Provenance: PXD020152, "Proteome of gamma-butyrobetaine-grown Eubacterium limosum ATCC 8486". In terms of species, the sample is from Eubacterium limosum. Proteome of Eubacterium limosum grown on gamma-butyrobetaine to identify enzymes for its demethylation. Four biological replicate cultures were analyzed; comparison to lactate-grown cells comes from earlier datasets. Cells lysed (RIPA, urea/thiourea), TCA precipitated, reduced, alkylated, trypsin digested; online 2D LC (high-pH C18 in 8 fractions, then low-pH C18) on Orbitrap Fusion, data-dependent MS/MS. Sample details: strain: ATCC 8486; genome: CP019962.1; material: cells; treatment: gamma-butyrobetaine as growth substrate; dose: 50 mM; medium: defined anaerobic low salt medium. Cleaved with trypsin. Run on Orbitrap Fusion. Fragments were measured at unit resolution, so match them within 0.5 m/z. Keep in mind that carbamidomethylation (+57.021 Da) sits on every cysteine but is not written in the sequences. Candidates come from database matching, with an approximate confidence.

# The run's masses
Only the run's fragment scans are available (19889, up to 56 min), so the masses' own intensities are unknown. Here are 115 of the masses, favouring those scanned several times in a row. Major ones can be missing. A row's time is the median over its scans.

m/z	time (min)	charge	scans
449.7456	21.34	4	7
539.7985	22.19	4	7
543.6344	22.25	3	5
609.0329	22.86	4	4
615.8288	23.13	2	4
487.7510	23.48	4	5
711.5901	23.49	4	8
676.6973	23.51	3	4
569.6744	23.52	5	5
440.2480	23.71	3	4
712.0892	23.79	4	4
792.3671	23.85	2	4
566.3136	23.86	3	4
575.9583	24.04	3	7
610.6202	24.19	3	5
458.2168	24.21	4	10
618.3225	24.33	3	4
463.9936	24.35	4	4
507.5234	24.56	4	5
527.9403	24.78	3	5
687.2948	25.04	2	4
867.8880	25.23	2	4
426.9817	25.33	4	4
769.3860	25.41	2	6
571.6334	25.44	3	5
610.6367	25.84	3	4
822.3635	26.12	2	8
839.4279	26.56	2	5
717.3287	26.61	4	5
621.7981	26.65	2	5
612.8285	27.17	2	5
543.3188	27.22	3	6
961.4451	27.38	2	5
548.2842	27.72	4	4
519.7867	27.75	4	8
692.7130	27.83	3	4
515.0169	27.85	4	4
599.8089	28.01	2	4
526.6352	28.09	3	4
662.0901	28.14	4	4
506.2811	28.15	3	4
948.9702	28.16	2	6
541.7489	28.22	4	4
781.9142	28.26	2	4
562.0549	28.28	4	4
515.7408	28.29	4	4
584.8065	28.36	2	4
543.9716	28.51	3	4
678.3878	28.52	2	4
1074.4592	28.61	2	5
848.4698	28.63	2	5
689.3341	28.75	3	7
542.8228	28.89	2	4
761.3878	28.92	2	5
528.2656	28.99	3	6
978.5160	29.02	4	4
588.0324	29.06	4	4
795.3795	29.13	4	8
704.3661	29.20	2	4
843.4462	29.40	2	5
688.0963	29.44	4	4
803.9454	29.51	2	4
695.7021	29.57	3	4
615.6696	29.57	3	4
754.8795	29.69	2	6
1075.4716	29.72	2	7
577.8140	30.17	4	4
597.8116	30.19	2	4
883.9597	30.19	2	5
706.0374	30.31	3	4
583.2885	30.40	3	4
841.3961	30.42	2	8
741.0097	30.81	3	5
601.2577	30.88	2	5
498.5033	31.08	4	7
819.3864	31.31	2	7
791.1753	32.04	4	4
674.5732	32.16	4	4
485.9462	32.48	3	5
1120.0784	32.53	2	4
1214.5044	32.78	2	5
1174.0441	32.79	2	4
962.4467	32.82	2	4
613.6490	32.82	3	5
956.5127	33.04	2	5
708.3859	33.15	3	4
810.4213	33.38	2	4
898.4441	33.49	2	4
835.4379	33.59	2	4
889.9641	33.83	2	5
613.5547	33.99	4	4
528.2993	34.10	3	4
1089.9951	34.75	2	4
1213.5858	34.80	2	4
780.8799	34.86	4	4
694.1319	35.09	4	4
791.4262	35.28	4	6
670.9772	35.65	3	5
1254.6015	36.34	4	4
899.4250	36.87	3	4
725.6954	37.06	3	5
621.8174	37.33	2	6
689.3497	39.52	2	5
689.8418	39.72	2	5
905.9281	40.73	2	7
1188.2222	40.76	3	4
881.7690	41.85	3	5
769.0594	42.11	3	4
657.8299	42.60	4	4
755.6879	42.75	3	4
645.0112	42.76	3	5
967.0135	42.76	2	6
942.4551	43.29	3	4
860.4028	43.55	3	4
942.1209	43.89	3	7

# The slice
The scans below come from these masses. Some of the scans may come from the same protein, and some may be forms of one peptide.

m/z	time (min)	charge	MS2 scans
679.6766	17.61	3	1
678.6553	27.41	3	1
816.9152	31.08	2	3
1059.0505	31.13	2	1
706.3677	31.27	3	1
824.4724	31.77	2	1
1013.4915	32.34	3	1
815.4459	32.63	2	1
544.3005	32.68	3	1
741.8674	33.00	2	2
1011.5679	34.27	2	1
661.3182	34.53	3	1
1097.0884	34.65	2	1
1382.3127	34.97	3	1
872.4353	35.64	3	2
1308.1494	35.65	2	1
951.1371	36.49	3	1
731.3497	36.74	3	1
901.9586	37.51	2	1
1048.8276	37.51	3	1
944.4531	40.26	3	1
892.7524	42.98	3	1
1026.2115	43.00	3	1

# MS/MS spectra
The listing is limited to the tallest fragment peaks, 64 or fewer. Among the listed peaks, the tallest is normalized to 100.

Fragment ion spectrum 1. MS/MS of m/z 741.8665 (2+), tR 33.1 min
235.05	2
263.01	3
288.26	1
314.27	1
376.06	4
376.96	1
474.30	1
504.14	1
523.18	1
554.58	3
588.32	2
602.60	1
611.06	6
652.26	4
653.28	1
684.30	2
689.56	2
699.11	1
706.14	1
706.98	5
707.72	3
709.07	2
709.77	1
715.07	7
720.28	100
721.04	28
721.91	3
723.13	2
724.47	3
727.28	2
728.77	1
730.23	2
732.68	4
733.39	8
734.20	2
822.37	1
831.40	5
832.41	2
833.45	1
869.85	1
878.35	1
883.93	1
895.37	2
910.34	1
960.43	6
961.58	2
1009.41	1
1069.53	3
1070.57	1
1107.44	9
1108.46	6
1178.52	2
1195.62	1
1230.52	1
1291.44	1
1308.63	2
Best match: DFIFENENSVIR (confident)
From: Alpha-glycosidase (B2M23_07160, A0AAC9QT59)
Fragment assignments: y9+ = 1107.44, y8+ = 960.43, y9+ M+1 = 1108.46, y10++ = 611.06, y7+ = 831.40, b3+ = 376.06, b5+ = 652.26, b2+ = 263.01, y11++ = 684.30, y7+ M+1 = 832.41, y8+ M+1 = 961.58, b11+ = 1308.63, b10-NH3+ = 1178.52, y5+ = 588.32, b7+ = 895.37, b3+ M+1 = 376.96, b5+ M+1 = 653.28, b8+ = 1009.41, y4+ = 474.30

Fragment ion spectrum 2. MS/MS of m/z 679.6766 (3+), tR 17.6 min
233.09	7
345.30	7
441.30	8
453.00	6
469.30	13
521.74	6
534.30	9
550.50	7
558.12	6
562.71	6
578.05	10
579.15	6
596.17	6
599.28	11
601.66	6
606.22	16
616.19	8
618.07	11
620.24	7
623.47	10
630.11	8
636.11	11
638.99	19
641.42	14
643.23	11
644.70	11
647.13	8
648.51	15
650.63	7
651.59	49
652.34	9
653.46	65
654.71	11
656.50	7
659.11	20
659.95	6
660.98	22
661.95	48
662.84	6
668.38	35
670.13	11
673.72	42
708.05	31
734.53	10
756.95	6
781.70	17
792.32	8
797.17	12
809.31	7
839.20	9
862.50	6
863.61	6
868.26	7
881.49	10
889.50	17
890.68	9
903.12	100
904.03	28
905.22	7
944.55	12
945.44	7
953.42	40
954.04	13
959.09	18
Best match: MTENFIFSGHDTVVLAQK (confident)
From: Diaminopimelate decarboxylase (lysA, A0AAC9QXV5)
Fragment assignments: y16++ = 903.12, y12++ = 651.59, precursor-H2O+++ = 673.72, y17++ = 953.42, y13++ = 708.05, y14++ = 781.70, b5-NH3+ = 606.22, y17+++ = 636.11, y11++ = 578.05, y10++ = 534.30, y4-H2O+ = 441.30, b2+ = 233.09

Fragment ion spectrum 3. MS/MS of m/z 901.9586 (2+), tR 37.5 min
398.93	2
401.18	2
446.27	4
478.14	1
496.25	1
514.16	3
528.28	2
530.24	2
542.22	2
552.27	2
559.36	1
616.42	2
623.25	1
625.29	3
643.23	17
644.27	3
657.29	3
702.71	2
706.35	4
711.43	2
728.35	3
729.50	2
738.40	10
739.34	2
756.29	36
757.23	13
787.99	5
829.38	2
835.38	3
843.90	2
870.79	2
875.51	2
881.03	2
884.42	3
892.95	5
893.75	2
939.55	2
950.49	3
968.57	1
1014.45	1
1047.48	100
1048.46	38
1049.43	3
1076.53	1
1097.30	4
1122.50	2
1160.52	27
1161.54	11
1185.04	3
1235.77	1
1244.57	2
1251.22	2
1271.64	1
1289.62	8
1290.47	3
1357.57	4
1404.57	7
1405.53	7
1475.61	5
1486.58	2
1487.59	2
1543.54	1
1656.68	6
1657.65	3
Best match: LDVADELPDEFIEGIK (confident)
From: Alpha-glycosidase (B2M23_07160, A0AAC9QT59)
Fragment assignments: y9+ = 1047.48, y9+ M+1 = 1048.46, b7+ = 756.29, y10+ = 1160.52, b6+ = 643.23, b7+ M+1 = 757.23, y10+ M+1 = 1161.54, y13++ or b7-H2O+ = 738.40, y11+ = 1289.62, y12+ = 1404.57, y12+ M+1 = 1405.53, b15+ = 1656.68, precursor-H2O++ = 892.95, y14++ = 787.99, y13+ = 1475.61, y6+ = 706.35, y4+ = 446.27, b12+ = 1357.57, b10+ = 1097.30, b6-H2O+ = 625.29, a7+ = 728.35, b6+ M+1 = 644.27, y11+ M+1 = 1290.47, b5+ = 514.16, b15+ M+1 = 1657.65, b13+ = 1486.58, b11+ = 1244.57, b13+ M+1 = 1487.59

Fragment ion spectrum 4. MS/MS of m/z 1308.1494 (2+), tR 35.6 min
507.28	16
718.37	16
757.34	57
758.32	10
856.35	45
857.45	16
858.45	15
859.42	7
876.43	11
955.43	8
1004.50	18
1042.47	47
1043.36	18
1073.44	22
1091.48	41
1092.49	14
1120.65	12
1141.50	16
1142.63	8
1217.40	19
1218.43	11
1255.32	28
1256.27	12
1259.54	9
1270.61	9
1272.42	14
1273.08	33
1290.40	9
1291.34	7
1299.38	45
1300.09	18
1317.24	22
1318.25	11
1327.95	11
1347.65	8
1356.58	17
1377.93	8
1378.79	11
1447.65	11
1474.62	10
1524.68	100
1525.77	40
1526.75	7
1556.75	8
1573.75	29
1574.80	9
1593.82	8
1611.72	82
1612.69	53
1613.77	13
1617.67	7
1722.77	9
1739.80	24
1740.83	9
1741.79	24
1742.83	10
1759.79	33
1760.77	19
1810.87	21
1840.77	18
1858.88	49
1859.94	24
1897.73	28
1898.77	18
Best match: DFITQLSAQSPASQVSVVSYASDSK (confident)
From: VWA domain-containing protein (B2M23_09145, A0AAC9W357)
Fragment assignments: y15+ = 1524.68, y16+ = 1611.72, y7+ = 757.34, y16+ M+1 = 1612.69, b18+ = 1858.88, y10+ = 1042.47, y8+ = 856.35, precursor-H2O++ = 1299.38, b10+ = 1091.48, y15+ M+1 = 1525.77, b17+ = 1759.79, b15+ = 1573.75, y19+ = 1897.73, y17+ = 1739.80, b18+ M+1 = 1859.94, b17-H2O+ = 1741.79, b10-H2O+ = 1073.44, y18+ = 1810.87, b17+ M+1 = 1760.77, y19+ M+1 = 1898.77, y10+ M+1 = 1043.36, b9+ = 1004.50, y13+ = 1356.58, y11+ = 1141.50, y5+ = 507.28, b6+ = 718.37, y8+ M+1 = 857.45, b10+ M+1 = 1092.49, y22++ = 1120.65, b8+ = 876.43, b14+ = 1474.62, y7+ M+1 = 758.32, b15+ M+1 = 1574.80, b12+ = 1259.54, y17+ M+1 = 1740.83, y17-NH3+ = 1722.77, y11+ M+1 = 1142.63, y16-H2O+ = 1593.82, b15-NH3+ = 1556.75, y9+ = 955.43

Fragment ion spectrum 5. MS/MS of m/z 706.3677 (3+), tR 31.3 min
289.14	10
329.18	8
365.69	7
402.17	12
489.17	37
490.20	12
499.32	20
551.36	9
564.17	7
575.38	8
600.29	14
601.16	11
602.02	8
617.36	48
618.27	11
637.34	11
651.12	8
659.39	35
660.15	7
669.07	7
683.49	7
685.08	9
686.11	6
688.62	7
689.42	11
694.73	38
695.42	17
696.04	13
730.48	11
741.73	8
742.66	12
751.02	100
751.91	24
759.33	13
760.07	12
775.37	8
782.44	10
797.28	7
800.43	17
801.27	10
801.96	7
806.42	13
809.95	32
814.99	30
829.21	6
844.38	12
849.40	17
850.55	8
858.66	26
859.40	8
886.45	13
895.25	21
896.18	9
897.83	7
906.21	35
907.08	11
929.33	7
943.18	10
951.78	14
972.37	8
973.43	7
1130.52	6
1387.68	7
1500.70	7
Best match: TNIGLTSLDTQENIQSLNR (confident)
From: VWA domain-containing protein (B2M23_09145, A0AAC9W357)
Fragment assignments: b14++ = 751.02, y5+ = 617.36, b13++ = 694.73, y4+ = 489.17, y11++ = 659.39, b17-H2O++ = 906.21, y14++ = 809.95, b15++ = 814.99, b16++ = 858.66, y16++ = 895.25, b5+ = 499.32, b8+ = 800.43, b16-H2O++ = 849.40, b6+ = 600.29, y17++ = 951.78, y16-NH3++ or y16-H2O++ = 886.45, y13++ = 759.33, y7+ = 844.38, y4+ M+1 = 490.20, y3+ = 402.17, b12++ = 637.34, y6+ = 730.48, y5+ M+1 = 618.27, b8+ M+1 = 801.27, y2+ = 289.14, b8-H2O+ = 782.44, y9++ = 551.36, b18++ = 972.37, b3+ = 329.18, b13+ = 1387.68, b14+ = 1500.70, y6++ = 365.69

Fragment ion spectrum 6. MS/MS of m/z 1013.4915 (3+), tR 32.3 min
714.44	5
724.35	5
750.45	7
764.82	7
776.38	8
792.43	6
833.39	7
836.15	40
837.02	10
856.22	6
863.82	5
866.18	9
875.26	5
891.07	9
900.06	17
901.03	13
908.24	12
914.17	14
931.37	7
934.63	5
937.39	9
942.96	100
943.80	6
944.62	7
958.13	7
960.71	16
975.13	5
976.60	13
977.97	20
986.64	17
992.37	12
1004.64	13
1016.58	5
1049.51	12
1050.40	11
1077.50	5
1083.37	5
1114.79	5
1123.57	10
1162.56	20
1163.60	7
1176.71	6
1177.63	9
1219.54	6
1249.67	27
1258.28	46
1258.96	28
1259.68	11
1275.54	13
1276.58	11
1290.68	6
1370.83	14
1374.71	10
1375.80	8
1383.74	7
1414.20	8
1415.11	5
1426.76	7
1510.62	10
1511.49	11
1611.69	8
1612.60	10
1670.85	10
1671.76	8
Best match: LPSPQPGDTLAVLHTGAYNYSMASNYNR as its M+1 isotope (probable)
From: Diaminopimelate decarboxylase (lysA, A0AAC9QXV5)
Fragment assignments: y23++ = 1258.28, y25+++ = 914.17, y25++ = 1370.83, a11+ = 1049.51, y13+ M+1 = 1511.49, y20++ = 1123.57, y13+ = 1510.62, y14+ M+1 = 1612.60, y26++ = 1414.20, y14+ = 1611.69, b19-H2O++ = 958.13, b14+ = 1426.76, y16++ = 931.37, b12+ = 1176.71, b8+ = 792.43, y10+ = 1219.54, y18++ = 1016.58, b11+ = 1077.50, y6+ = 724.35

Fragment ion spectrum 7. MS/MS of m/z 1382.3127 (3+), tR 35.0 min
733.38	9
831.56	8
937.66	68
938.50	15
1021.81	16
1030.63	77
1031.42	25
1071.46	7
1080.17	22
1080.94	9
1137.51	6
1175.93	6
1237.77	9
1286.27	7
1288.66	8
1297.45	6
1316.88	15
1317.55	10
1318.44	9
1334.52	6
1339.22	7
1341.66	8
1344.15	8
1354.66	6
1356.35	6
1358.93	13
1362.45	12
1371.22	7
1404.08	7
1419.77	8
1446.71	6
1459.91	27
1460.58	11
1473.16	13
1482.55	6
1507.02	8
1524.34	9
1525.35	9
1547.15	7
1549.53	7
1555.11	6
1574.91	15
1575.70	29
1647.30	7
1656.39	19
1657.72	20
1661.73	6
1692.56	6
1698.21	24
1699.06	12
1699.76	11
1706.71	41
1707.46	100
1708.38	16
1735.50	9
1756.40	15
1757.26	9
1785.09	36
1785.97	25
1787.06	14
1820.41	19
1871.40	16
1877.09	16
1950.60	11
Best match: AAFDTAGVTYTENGDGTTTIVWPDKDLSGNGWQDSVEVK (probable)
From: VWA domain-containing protein (B2M23_09145, A0AAC9W357)
Fragment assignments: y18++ = 1030.63, b19++ or y17++ = 937.66, y31++ = 1706.71, y33++ = 1785.09, y27++ = 1459.91, y19++ = 1080.17, y34++ = 1820.41, y30++ = 1656.39, b36-H2O++ = 1877.09, y32++ = 1756.40, y24++ = 1316.88, y29++ = 1574.91, y38+++ = 1358.93, b37++ = 1950.60, b8+ = 733.38, y28++ = 1524.34, b33++ = 1735.50, y22++ = 1237.77, y15++ = 831.56, b13+ = 1341.66, y30-H2O++ = 1647.30, y36+++ = 1286.27, y15+ = 1661.73

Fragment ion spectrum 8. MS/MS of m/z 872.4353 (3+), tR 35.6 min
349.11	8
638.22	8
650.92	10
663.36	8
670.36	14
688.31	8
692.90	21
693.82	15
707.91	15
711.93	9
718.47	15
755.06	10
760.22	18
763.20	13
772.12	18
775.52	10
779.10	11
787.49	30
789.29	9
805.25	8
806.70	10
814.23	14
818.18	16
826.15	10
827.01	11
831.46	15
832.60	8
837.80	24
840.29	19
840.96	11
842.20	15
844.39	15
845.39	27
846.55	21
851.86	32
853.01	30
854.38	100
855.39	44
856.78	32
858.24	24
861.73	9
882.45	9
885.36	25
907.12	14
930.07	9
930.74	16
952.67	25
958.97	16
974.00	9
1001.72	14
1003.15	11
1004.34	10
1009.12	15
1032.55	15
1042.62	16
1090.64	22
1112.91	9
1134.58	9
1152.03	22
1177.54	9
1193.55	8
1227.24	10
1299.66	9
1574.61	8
The same neutral mass as scan 4, at another charge and at about the same time. The peaks in common include scan 4's b6+, y8+ and y10+.
Best match: DFITQLSAQSPASQVSVVSYASDSK (probable)
From: VWA domain-containing protein (B2M23_09145, A0AAC9W357)
Fragment assignments: y8+ = 856.78, b15++ = 787.49, b21++ = 1090.64, y10+ = 1042.62, b6+ = 718.47, y6+ = 670.36, y15++ = 763.20, y16++ = 806.70, y23++ = 1177.54, b18++ = 930.07, y3+ = 349.11

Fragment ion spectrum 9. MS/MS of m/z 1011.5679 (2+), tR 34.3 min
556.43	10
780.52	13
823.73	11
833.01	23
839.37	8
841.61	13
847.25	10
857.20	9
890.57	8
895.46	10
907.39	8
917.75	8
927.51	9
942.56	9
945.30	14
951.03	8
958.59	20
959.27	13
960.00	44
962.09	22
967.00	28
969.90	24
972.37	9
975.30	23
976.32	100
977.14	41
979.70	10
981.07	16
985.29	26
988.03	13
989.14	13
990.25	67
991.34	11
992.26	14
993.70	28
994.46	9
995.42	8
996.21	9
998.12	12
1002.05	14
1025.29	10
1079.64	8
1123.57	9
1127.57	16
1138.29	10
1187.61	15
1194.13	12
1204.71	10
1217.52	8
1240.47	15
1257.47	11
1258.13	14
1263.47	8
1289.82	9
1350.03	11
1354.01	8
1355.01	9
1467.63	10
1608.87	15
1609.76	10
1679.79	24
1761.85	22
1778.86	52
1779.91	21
Best match: not identified

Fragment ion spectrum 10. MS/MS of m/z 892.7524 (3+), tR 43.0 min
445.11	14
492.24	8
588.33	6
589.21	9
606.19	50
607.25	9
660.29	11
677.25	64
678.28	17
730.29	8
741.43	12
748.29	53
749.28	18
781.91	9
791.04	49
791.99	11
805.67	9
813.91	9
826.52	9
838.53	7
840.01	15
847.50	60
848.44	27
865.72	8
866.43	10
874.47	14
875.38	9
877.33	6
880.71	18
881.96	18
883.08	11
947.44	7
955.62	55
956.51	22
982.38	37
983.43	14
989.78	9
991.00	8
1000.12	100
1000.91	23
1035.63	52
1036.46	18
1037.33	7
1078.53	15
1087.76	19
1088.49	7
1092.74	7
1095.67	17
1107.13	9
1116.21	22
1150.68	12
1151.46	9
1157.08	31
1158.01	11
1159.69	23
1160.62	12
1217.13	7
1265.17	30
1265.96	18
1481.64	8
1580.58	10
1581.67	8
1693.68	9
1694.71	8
Best match: DELSGPVQDTFYEVISFAANEDTK as its M+1 isotope (confident)
From: VWA domain-containing protein (B2M23_09145, A0AAC9W357)
Fragment assignments: b18++ = 1000.12, y6+ = 677.25, b15++ = 847.50, b17-H2O++ = 955.62, y7+ = 748.29, b19++ = 1035.63, y5+ = 606.19, b14++ = 791.04, y9+ = 982.38, b21++ = 1157.08, b23++ = 1265.17, y21++ = 1159.69, y20++ = 1116.21, y19++ = 1087.76, b16-H2O++ = 881.96, y7+ M+1 = 749.28, y6+ M+1 = 678.28, y19-H2O++ or y10-NH3+ = 1078.53, b4+ = 445.11, y9+ M+1 = 983.43, b13++ = 741.43, y21-H2O++ = 1150.68, y6-NH3+ = 660.29, b14+ = 1580.58, b14-H2O++ = 781.91, y5+ M+1 = 607.25, y5-NH3+ = 589.21, b15+ = 1693.68, y17++ = 989.78, y20-H2O++ = 1107.13, b15+ M+1 = 1694.71, y4+ = 492.24, b13+ = 1481.64, y7-H2O+ = 730.29, b14+ M+1 = 1581.67, b20++ = 1092.74, b15-H2O++ = 838.53, y8-H2O+ = 877.33, y5-H2O+ = 588.33

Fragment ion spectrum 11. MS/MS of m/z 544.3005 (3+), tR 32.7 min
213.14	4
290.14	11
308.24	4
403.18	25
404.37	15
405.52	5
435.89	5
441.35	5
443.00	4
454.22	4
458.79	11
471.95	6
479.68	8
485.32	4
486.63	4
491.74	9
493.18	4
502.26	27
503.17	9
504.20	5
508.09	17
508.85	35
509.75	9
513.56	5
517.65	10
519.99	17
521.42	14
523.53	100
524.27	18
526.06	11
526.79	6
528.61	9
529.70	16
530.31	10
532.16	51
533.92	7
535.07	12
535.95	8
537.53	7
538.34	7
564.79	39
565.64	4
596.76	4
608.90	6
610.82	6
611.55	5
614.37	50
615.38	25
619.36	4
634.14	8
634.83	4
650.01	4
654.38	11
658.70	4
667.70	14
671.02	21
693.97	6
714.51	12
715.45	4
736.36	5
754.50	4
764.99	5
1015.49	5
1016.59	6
Best match: ASSSAVGAADVVLVIDR as its M+1 isotope (confident)
From: VWA domain-containing protein (B2M23_09145, A0AAC9W357)
Fragment assignments: b13++ or y11++ = 564.79, y4+ = 502.26, y5+ = 615.38, y3+ = 403.18, b15++ = 671.02, b12++ = 508.09, y6+ = 714.51, b11++ = 458.79, y2+ = 290.14, y9-NH3++ or y9-H2O++ = 491.74, b12+ = 1015.49, y15++ = 736.36, y6+ M+1 = 715.45

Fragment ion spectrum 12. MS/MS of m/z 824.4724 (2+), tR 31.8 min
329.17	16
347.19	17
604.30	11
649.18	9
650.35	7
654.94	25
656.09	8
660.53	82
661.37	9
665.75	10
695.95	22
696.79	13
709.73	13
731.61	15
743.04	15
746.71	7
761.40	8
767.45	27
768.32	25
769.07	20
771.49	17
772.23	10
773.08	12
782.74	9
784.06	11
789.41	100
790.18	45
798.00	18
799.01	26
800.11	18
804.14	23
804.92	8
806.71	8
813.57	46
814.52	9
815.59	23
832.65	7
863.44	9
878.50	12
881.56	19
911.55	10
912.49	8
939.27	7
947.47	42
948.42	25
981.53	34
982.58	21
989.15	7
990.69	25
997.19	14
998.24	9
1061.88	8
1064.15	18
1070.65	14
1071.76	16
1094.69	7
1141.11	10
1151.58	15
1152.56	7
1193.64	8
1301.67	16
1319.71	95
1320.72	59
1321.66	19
Best match: SVAAPAGITLYTVGTVK (confident)
From: Diaminopimelate decarboxylase (lysA, A0AAC9QXV5)
Fragment assignments: y13+ = 1319.71, y13++ = 660.53, y13+ M+1 = 1320.72, y9+ = 981.53, y7+ = 767.45, precursor-H2O++ = 815.59, y14++ = 695.95, y9+ M+1 = 982.58, b10+ = 881.56, y3+ = 347.19, b14+ = 1301.67, b4+ = 329.17, y11+ = 1151.58, y15++ = 731.61, y6+ = 604.30, b10-H2O+ or y8-NH3+ = 863.44, y11+ M+1 = 1152.56, y10+ = 1094.69

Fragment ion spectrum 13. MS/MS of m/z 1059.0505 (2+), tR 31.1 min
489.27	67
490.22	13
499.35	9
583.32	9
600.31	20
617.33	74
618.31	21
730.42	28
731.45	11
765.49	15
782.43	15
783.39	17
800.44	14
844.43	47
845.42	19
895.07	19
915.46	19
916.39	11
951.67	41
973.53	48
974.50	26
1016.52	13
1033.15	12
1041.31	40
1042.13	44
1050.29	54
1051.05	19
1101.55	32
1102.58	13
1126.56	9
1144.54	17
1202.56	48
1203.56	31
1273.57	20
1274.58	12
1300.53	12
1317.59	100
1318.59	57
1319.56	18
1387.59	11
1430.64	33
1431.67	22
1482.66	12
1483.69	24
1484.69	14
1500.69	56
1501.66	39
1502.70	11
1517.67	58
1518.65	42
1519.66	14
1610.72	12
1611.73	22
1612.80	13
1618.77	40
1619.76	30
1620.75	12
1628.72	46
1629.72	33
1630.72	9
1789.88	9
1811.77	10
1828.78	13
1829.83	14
The same neutral mass as scan 5, at another charge and at about the same time. The peaks in common include that scan's b13+, b14+, y4+, y5+, y6+, y7+, y16++ and y17++.
Best match: TNIGLTSLDTQENIQSLNR (confident)
From: VWA domain-containing protein (B2M23_09145, A0AAC9W357)
Fragment assignments: y11+ = 1317.59, y5+ = 617.33, y4+ = 489.27, y13+ = 1517.67, y11+ M+1 = 1318.59, b14+ = 1500.69, precursor-H2O++ = 1050.29, y8+ = 973.53, y10+ = 1202.56, y7+ = 844.43, b15+ = 1628.72, y13+ M+1 = 1518.65, y17++ = 951.67, y14+ = 1618.77, b14+ M+1 = 1501.66, b15+ M+1 = 1629.72, y12+ = 1430.64, y9+ = 1101.55, y10+ M+1 = 1203.56, y14+ M+1 = 1619.76, y6+ = 730.42, y8+ M+1 = 974.50, b14-NH3+ = 1483.69, y12+ M+1 = 1431.67, b15-NH3+ = 1611.73, y5+ M+1 = 618.31, b12+ = 1273.57, b6+ = 600.31, y7+ M+1 = 845.42, y16++ = 895.07, b9+ = 915.46, b8-NH3+ = 783.39, b11+ = 1144.54, b8-H2O+ = 782.43, b17+ M+1 = 1829.83, b8+ = 800.44, b14-NH3+ M+1 = 1484.69, y9+ M+1 = 1102.58, b17+ = 1828.78, b10+ = 1016.52, b15-NH3+ M+1 = 1612.80, y4+ M+1 = 490.22, b14-H2O+ = 1482.66, y11-NH3+ = 1300.53, b15-H2O+ = 1610.72, b12+ M+1 = 1274.58, b13+ = 1387.59, b9+ M+1 = 916.39, y6+ M+1 = 731.45, b5+ = 499.35, b11-H2O+ = 1126.56, b6-NH3+ = 583.32

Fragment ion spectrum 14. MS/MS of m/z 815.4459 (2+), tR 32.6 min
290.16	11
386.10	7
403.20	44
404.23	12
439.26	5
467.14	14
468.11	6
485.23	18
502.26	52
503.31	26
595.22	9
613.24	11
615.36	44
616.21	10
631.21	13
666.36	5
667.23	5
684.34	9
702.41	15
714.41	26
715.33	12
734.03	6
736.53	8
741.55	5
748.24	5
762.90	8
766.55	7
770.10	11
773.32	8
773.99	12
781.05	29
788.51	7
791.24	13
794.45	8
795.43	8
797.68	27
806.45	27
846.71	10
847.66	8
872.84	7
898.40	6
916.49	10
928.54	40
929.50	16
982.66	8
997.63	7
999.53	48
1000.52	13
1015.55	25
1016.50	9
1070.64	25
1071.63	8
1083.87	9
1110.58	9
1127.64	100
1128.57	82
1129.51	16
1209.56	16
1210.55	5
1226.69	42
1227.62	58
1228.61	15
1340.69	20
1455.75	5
Best match: ASSSAVGAADVVLVIDR (confident)
From: VWA domain-containing protein (B2M23_09145, A0AAC9W357)
Fragment assignments: y11+ = 1127.64, b14+ = 1227.62, y4+ = 502.26, y9+ = 999.53, y5+ = 615.36, y3+ = 403.20, y12+ = 1226.69, y8+ = 928.54, precursor-H2O++ = 806.45, y6+ = 714.41, y10+ = 1070.64, b12+ = 1015.55, b15+ = 1340.69, b6-H2O+ or y4-NH3+ = 485.23, y8+ M+1 = 929.50, b14-H2O+ = 1209.56, b9+ = 702.41, b14+ M+1 = 1228.61, y9+ M+1 = 1000.52, b8+ = 631.21, y6+ M+1 = 715.33, y2+ = 290.16, b8-H2O+ = 613.24, y5+ M+1 = 616.21, b11+ = 916.49, b12+ M+1 = 1016.50, b13-H2O+ or y11-NH3+ = 1110.58, b9-H2O+ = 684.34, y7-H2O+ = 795.43, y15++ = 736.53, y9-NH3+ = 982.66, y10+ M+1 = 1071.63, b5-H2O+ = 386.10, b11-H2O+ = 898.40, b16+ = 1455.75, b14-H2O+ M+1 = 1210.55

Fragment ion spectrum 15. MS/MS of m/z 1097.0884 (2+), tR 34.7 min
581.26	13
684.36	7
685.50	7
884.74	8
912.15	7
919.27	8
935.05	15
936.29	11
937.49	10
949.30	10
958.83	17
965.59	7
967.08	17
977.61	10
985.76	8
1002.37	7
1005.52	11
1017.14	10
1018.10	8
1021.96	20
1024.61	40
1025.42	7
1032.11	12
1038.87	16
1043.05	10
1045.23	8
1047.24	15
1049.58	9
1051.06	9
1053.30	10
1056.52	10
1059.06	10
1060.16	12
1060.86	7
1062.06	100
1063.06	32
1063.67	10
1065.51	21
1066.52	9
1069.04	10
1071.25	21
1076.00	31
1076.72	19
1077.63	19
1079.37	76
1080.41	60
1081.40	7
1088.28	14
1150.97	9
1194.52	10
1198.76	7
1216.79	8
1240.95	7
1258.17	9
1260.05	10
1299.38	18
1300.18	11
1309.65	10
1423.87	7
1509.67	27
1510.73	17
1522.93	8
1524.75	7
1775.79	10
Best match: IIASEGISLDVASGGELYTAVK (probable)
From: Diaminopimelate decarboxylase (lysA, A0AAC9QXV5)
Fragment assignments: y10+ = 1024.61, y15+ = 1509.67, y15+ M+1 = 1510.73, precursor-H2O++ = 1088.28, y5+ = 581.26, y12+ = 1194.52, y13+ = 1309.65, b18+ = 1775.79, y9-H2O+ = 919.27, y10+ M+1 = 1025.42, b7+ = 684.36

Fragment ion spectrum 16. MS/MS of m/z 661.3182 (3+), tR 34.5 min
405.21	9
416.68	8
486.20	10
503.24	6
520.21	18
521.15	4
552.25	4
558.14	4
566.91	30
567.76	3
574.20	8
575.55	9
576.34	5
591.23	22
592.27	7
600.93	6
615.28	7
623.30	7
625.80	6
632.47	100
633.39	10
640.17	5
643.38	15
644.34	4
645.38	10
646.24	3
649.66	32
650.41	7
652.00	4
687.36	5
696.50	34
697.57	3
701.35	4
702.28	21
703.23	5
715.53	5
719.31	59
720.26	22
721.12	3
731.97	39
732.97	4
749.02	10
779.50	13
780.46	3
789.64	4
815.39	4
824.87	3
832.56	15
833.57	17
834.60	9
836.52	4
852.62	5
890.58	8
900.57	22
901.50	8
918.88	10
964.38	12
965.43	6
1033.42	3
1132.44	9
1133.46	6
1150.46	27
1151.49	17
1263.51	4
Best match: SDLGLEDAYSVLGAADSGNK (confident)
From: VWA domain-containing protein (B2M23_09145, A0AAC9W357)
Fragment assignments: b12++ = 632.47, y8+ = 719.31, b15++ = 731.97, b14++ = 696.50, b11-H2O++ = 566.91, b11+ = 1150.46, y6+ = 591.23, y8+ M+1 = 720.26, y8-NH3+ or a7+ = 702.28, y5+ = 520.21, b11+ M+1 = 1151.49, y9+ or b17++ = 832.56, b9+ = 964.38, b5+ = 486.20, y15++ = 749.02, b19++ = 918.88, b11++ = 575.55, y4+ = 405.21, b11-H2O+ = 1132.44, y18++ = 890.58, y9++ = 416.68, y6-NH3+ = 574.20, b12-H2O++ = 623.30, b6+ = 615.28, y6+ M+1 = 592.27, y5-NH3+ = 503.24, b11-H2O+ M+1 = 1133.46, b9+ M+1 = 965.43, b14-H2O++ = 687.36, b12+ = 1263.51, y9-NH3+ = 815.39, y5+ M+1 = 521.15, y8-H2O+ = 701.35, b10-H2O+ = 1033.42

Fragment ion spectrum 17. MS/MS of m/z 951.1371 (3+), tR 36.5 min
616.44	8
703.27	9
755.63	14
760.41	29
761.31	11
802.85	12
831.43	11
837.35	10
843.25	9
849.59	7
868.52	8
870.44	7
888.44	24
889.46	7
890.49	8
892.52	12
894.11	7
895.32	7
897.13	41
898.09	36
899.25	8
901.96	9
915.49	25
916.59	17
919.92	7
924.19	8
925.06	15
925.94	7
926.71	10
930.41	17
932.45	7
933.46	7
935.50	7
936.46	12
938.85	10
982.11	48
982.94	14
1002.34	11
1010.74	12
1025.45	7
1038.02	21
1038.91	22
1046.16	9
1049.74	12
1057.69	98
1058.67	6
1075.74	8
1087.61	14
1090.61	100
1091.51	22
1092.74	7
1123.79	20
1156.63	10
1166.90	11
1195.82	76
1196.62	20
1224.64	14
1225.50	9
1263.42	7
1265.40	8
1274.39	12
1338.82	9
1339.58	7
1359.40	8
Best match: LEVTSFSGGGIEAENLMNLGAGSNVVER as its M+1 isotope (probable)
From: Lipoprotein (B2M23_13745, A0AAC9QVJ7)
Fragment assignments: y24-H2O++ = 1195.82, b19++ = 982.11, y7+ = 760.41, y9+ = 888.44, b25++ = 1224.64, y22++ = 1087.61, b26++ = 1274.39, b16++ = 802.85, b20++ = 1010.74, y7+ M+1 = 761.31, y8+ = 831.43, y16++ = 837.35, y17++ = 901.96, b27++ = 1338.82, b21++ = 1046.16, y6+ = 703.27, y5+ = 616.44, b17++ = 868.52, y9+ M+1 = 889.46, y9-H2O+ = 870.44, b10+ = 935.50

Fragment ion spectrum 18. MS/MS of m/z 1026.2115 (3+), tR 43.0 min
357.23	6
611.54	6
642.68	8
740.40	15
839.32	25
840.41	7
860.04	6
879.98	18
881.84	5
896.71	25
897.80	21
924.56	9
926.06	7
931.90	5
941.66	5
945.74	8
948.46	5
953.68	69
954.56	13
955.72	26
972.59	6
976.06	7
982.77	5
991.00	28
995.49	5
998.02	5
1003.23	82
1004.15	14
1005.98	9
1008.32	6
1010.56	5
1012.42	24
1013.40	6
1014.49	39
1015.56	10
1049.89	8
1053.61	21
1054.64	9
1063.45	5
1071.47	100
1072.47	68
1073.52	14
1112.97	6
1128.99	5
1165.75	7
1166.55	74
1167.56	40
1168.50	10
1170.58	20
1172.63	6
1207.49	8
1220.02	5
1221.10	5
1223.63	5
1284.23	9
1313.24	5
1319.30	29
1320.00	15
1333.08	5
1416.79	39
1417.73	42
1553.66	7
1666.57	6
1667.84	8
Best match: unassigned

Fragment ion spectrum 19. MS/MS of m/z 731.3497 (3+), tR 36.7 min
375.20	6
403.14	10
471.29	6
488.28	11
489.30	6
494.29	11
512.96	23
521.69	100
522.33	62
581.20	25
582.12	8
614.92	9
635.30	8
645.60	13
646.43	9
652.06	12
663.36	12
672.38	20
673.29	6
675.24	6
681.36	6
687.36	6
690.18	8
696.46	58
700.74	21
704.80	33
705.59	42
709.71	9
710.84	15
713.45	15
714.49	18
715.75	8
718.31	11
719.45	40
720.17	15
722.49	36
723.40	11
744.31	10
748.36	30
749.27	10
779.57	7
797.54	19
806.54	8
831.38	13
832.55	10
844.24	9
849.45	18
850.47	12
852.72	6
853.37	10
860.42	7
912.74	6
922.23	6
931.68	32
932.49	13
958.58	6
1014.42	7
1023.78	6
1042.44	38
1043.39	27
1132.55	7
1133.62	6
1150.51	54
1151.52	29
Best match: QFVIFLTDGEPNSYSGFDR (confident)
From: VWA domain-containing protein (B2M23_09145, A0AAC9W357)
Fragment assignments: y9++ = 521.69, b10+ = 1150.51, y9+ = 1042.44, y13++ = 722.49, b6+ = 748.36, b10+ M+1 = 1151.52, y9+ M+1 = 1043.39, y5+ = 581.20, y12++ or b12-H2O++ = 672.38, b14-H2O++ = 797.54, b7+ = 849.45, y7+ = 831.38, b7+ M+1 = 850.47, y12-H2O++ = 663.36, y4+ = 494.29, b4+ = 488.28, b6+ M+1 = 749.27, y6+ = 744.31, y15++ = 853.37, y11++ = 614.92, b5+ = 635.30, b14++ = 806.54, y5+ M+1 = 582.12, y14++ = 779.57, b10-H2O+ = 1132.55, b4-NH3+ = 471.29, b12++ = 681.36, b3+ = 375.20, b10-H2O+ M+1 = 1133.62

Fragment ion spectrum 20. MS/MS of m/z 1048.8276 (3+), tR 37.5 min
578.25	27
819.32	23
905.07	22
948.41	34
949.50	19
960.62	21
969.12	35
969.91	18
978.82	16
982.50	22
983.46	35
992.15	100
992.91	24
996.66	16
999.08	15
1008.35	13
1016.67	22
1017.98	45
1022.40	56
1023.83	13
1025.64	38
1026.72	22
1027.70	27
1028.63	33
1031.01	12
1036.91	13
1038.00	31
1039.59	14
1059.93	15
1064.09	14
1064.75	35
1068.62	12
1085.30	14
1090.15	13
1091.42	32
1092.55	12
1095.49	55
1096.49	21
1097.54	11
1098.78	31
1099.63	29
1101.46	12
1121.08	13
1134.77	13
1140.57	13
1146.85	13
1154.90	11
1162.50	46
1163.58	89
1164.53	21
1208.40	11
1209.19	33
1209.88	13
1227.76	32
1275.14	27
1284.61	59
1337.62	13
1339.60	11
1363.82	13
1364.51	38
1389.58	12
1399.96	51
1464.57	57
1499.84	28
Best match: YDTANYLHIAPEFGNTELFEQLCAEAK (confident)
From: Alpha-glycosidase (B2M23_07160, A0AAC9QT59)
Fragment assignments: y17++ = 992.15, b20++ = 1163.58, b25++ = 1464.57, y9+ = 1095.49, b24++ = 1399.96, b10+ = 1162.50, b23++ = 1364.51, b18++ = 1025.64, b17++ = 969.12, y8+ = 948.41, y21++ = 1209.19, b21++ = 1227.76, b9+ = 1091.42, b19++ = 1098.78, b26++ = 1499.84, y18++ = 1027.70, y5+ = 578.25, b22-H2O++ = 1275.14, y7+ = 819.32, b18-H2O++ = 1016.67, y9+ M+1 = 1096.49, y8+ M+1 = 949.50, y11+ = 1337.62, b19-H2O++ = 1090.15, b9+ M+1 = 1092.55

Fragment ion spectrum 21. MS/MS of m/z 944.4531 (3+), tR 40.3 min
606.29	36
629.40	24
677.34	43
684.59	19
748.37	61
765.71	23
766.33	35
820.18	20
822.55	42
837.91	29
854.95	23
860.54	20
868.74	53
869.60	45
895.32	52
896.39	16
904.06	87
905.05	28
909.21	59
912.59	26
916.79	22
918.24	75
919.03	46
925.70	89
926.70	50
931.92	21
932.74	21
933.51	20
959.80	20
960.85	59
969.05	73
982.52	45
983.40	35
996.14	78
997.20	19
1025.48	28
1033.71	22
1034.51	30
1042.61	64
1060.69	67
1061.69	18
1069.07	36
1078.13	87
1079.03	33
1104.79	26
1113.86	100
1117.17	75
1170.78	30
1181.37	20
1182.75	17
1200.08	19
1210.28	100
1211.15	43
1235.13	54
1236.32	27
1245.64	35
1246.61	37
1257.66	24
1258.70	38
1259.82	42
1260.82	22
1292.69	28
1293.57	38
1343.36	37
Best match: RDELSGPVQDTFYEVISFAANEDTK (probable)
From: VWA domain-containing protein (B2M23_09145, A0AAC9W357)
Fragment assignments: b20++ = 1113.86, b16++ or y16++ = 925.70, b19++ = 1078.13, b17++ = 969.05, b18++ = 1042.61, y7+ = 748.37, b22++ = 1235.13, y8+ = 895.32, y9+ or b9+ = 982.52, y6+ = 677.34, b24++ = 1343.36, y5+ = 606.29, b21++ = 1170.78, b23++ = 1292.69, b20-H2O++ = 1104.79, b18-H2O++ = 1033.71, y8+ M+1 = 896.39

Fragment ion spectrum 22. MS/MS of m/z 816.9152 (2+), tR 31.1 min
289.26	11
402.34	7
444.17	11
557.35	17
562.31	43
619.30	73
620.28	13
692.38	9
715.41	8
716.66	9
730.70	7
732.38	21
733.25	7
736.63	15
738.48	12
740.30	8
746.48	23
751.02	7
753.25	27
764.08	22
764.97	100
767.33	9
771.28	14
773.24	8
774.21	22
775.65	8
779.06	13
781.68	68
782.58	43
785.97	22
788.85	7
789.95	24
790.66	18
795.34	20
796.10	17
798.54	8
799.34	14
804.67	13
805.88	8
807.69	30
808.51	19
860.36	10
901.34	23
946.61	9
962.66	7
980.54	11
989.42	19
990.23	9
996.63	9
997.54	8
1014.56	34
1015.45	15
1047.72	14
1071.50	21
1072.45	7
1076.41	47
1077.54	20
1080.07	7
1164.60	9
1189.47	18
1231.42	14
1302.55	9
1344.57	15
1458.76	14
Best match: VCALLSEQIGCLNR (confident)
From: HTH gntR-type domain-containing protein (B2M23_13110, A0AAC9W3L5)
Fragment assignments: y5+ = 619.30, y9+ = 1076.41, y4+ = 562.31, b9+ = 1014.56, precursor-H2O++ = 807.69, b8+ = 901.34, y6+ = 732.38, b10+ = 1071.50, y9+ M+1 = 1077.54, y8+ = 989.42, y10+ = 1189.47, b5+ = 557.35, b9+ M+1 = 1015.45, b12+ = 1344.57, b13+ = 1458.76, b11+ = 1231.42, y5+ M+1 = 620.28, y2+ = 289.26, b4+ = 444.17, y7+ = 860.36, y8+ M+1 = 990.23, b9-H2O+ = 996.63, y13++ = 767.33, y11+ = 1302.55, y6-NH3+ = 715.41, b7+ = 773.24, y6+ M+1 = 733.25, b10+ M+1 = 1072.45, y3+ = 402.34

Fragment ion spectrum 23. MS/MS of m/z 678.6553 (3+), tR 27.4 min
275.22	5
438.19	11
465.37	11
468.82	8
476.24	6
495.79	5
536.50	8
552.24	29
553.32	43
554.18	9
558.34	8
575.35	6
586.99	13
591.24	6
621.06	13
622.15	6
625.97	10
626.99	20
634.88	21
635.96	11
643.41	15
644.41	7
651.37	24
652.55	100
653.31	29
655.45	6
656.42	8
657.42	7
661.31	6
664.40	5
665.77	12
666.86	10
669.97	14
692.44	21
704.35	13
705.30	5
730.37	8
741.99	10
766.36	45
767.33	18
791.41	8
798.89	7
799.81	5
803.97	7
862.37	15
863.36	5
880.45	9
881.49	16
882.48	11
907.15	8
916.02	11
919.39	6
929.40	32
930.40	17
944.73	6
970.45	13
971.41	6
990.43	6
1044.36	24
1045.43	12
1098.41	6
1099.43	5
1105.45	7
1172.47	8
Best match: IKDAFESAGADYDVNYAGK (confident)
From: Diaminopimelate decarboxylase (lysA, A0AAC9QXV5)
Fragment assignments: y7+ = 766.36, b11++ = 553.32, y8+ = 929.40, y5+ = 552.24, y6+ = 651.37, y9+ = 1044.36, b13++ = 692.44, b12++ = 634.88, y7+ M+1 = 767.33, y8+ M+1 = 930.40, b8+ = 862.37, b6+ = 704.35, y11++ = 586.99, y9+ M+1 = 1045.43, y13++ = 665.77, b17++ = 916.02, y8++ = 465.37, y4+ = 438.19, b12-H2O++ = 625.97, b14++ = 741.99, b16++ = 880.45, b7+ = 791.41, y11+ = 1172.47, y14++ = 730.37, b15++ = 798.89, b11+ = 1105.45, y15++ = 803.97, y10-NH3+ = 1098.41, b5+ = 575.35, b9+ = 919.39, b10+ = 990.43, y3+ = 275.22, y10-NH3+ M+1 = 1099.43, b8+ M+1 = 863.36, b6+ M+1 = 705.30, b10++ = 495.79

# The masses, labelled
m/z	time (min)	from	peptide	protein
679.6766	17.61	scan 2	MTENFIFSGHDTVVLAQK	lysA
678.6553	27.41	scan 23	IKDAFESAGADYDVNYAGK	lysA
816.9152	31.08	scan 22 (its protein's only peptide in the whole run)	VCALLSEQIGCLNR	HTH gntR-type domain-containing protein (A0AAC9W3L5) (rests on one peptide)
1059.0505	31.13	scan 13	TNIGLTSLDTQENIQSLNR	VWA domain-containing protein (A0AAC9W357)
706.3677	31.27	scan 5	TNIGLTSLDTQENIQSLNR	VWA domain-containing protein (A0AAC9W357)
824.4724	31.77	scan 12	SVAAPAGITLYTVGTVK	lysA
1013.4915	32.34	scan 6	LPSPQPGDTLAVLHTGAYNYSMASNYNR as its M+1 isotope	lysA
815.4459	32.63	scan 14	ASSSAVGAADVVLVIDR	VWA domain-containing protein (A0AAC9W357)
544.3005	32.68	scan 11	ASSSAVGAADVVLVIDR as its M+1 isotope	VWA domain-containing protein (A0AAC9W357)
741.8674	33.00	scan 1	DFIFENENSVIR	Alpha-glycosidase (A0AAC9QT59)
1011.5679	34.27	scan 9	unassigned	-
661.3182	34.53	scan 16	SDLGLEDAYSVLGAADSGNK	VWA domain-containing protein (A0AAC9W357)
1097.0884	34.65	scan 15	IIASEGISLDVASGGELYTAVK	lysA
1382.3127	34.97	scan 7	AAFDTAGVTYTENGDGTTTIVWPDKDLSGNGWQDSVEVK	VWA domain-containing protein (A0AAC9W357)
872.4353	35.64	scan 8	DFITQLSAQSPASQVSVVSYASDSK	VWA domain-containing protein (A0AAC9W357)
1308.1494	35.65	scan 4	DFITQLSAQSPASQVSVVSYASDSK	VWA domain-containing protein (A0AAC9W357)
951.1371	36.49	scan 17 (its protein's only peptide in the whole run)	LEVTSFSGGGIEAENLMNLGAGSNVVER as its M+1 isotope	Lipoprotein (A0AAC9QVJ7) (rests on one peptide)
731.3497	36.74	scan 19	QFVIFLTDGEPNSYSGFDR	VWA domain-containing protein (A0AAC9W357)
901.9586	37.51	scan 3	LDVADELPDEFIEGIK	Alpha-glycosidase (A0AAC9QT59)
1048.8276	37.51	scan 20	YDTANYLHIAPEFGNTELFEQLCAEAK	Alpha-glycosidase (A0AAC9QT59)
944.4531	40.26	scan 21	RDELSGPVQDTFYEVISFAANEDTK	VWA domain-containing protein (A0AAC9W357)
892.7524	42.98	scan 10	DELSGPVQDTFYEVISFAANEDTK as its M+1 isotope	VWA domain-containing protein (A0AAC9W357)
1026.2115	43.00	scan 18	unassigned	-

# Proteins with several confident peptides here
- Scans 1, 3 and 20: 3 peptides of Alpha-glycosidase (B2M23_07160, A0AAC9QT59). These scans cover residues 216-242, 317-328 and 340-355 of its 645 residues.
- Scans 2, 6, 12, 15 and 23: 5 peptides of Diaminopimelate decarboxylase (lysA, A0AAC9QXV5). These scans cover residues 1-18, 38-56, 66-87, 281-297 and 360-387 of its 425 residues.
- Scans 4, 5, 7, 8, 10, 11, 13, 14, 16, 19 and 21: 8 peptides of VWA domain-containing protein (B2M23_09145, A0AAC9W357). These scans cover residues 66-82, 107-150, 163-201, 324-362 and 556-580 of its 687 residues.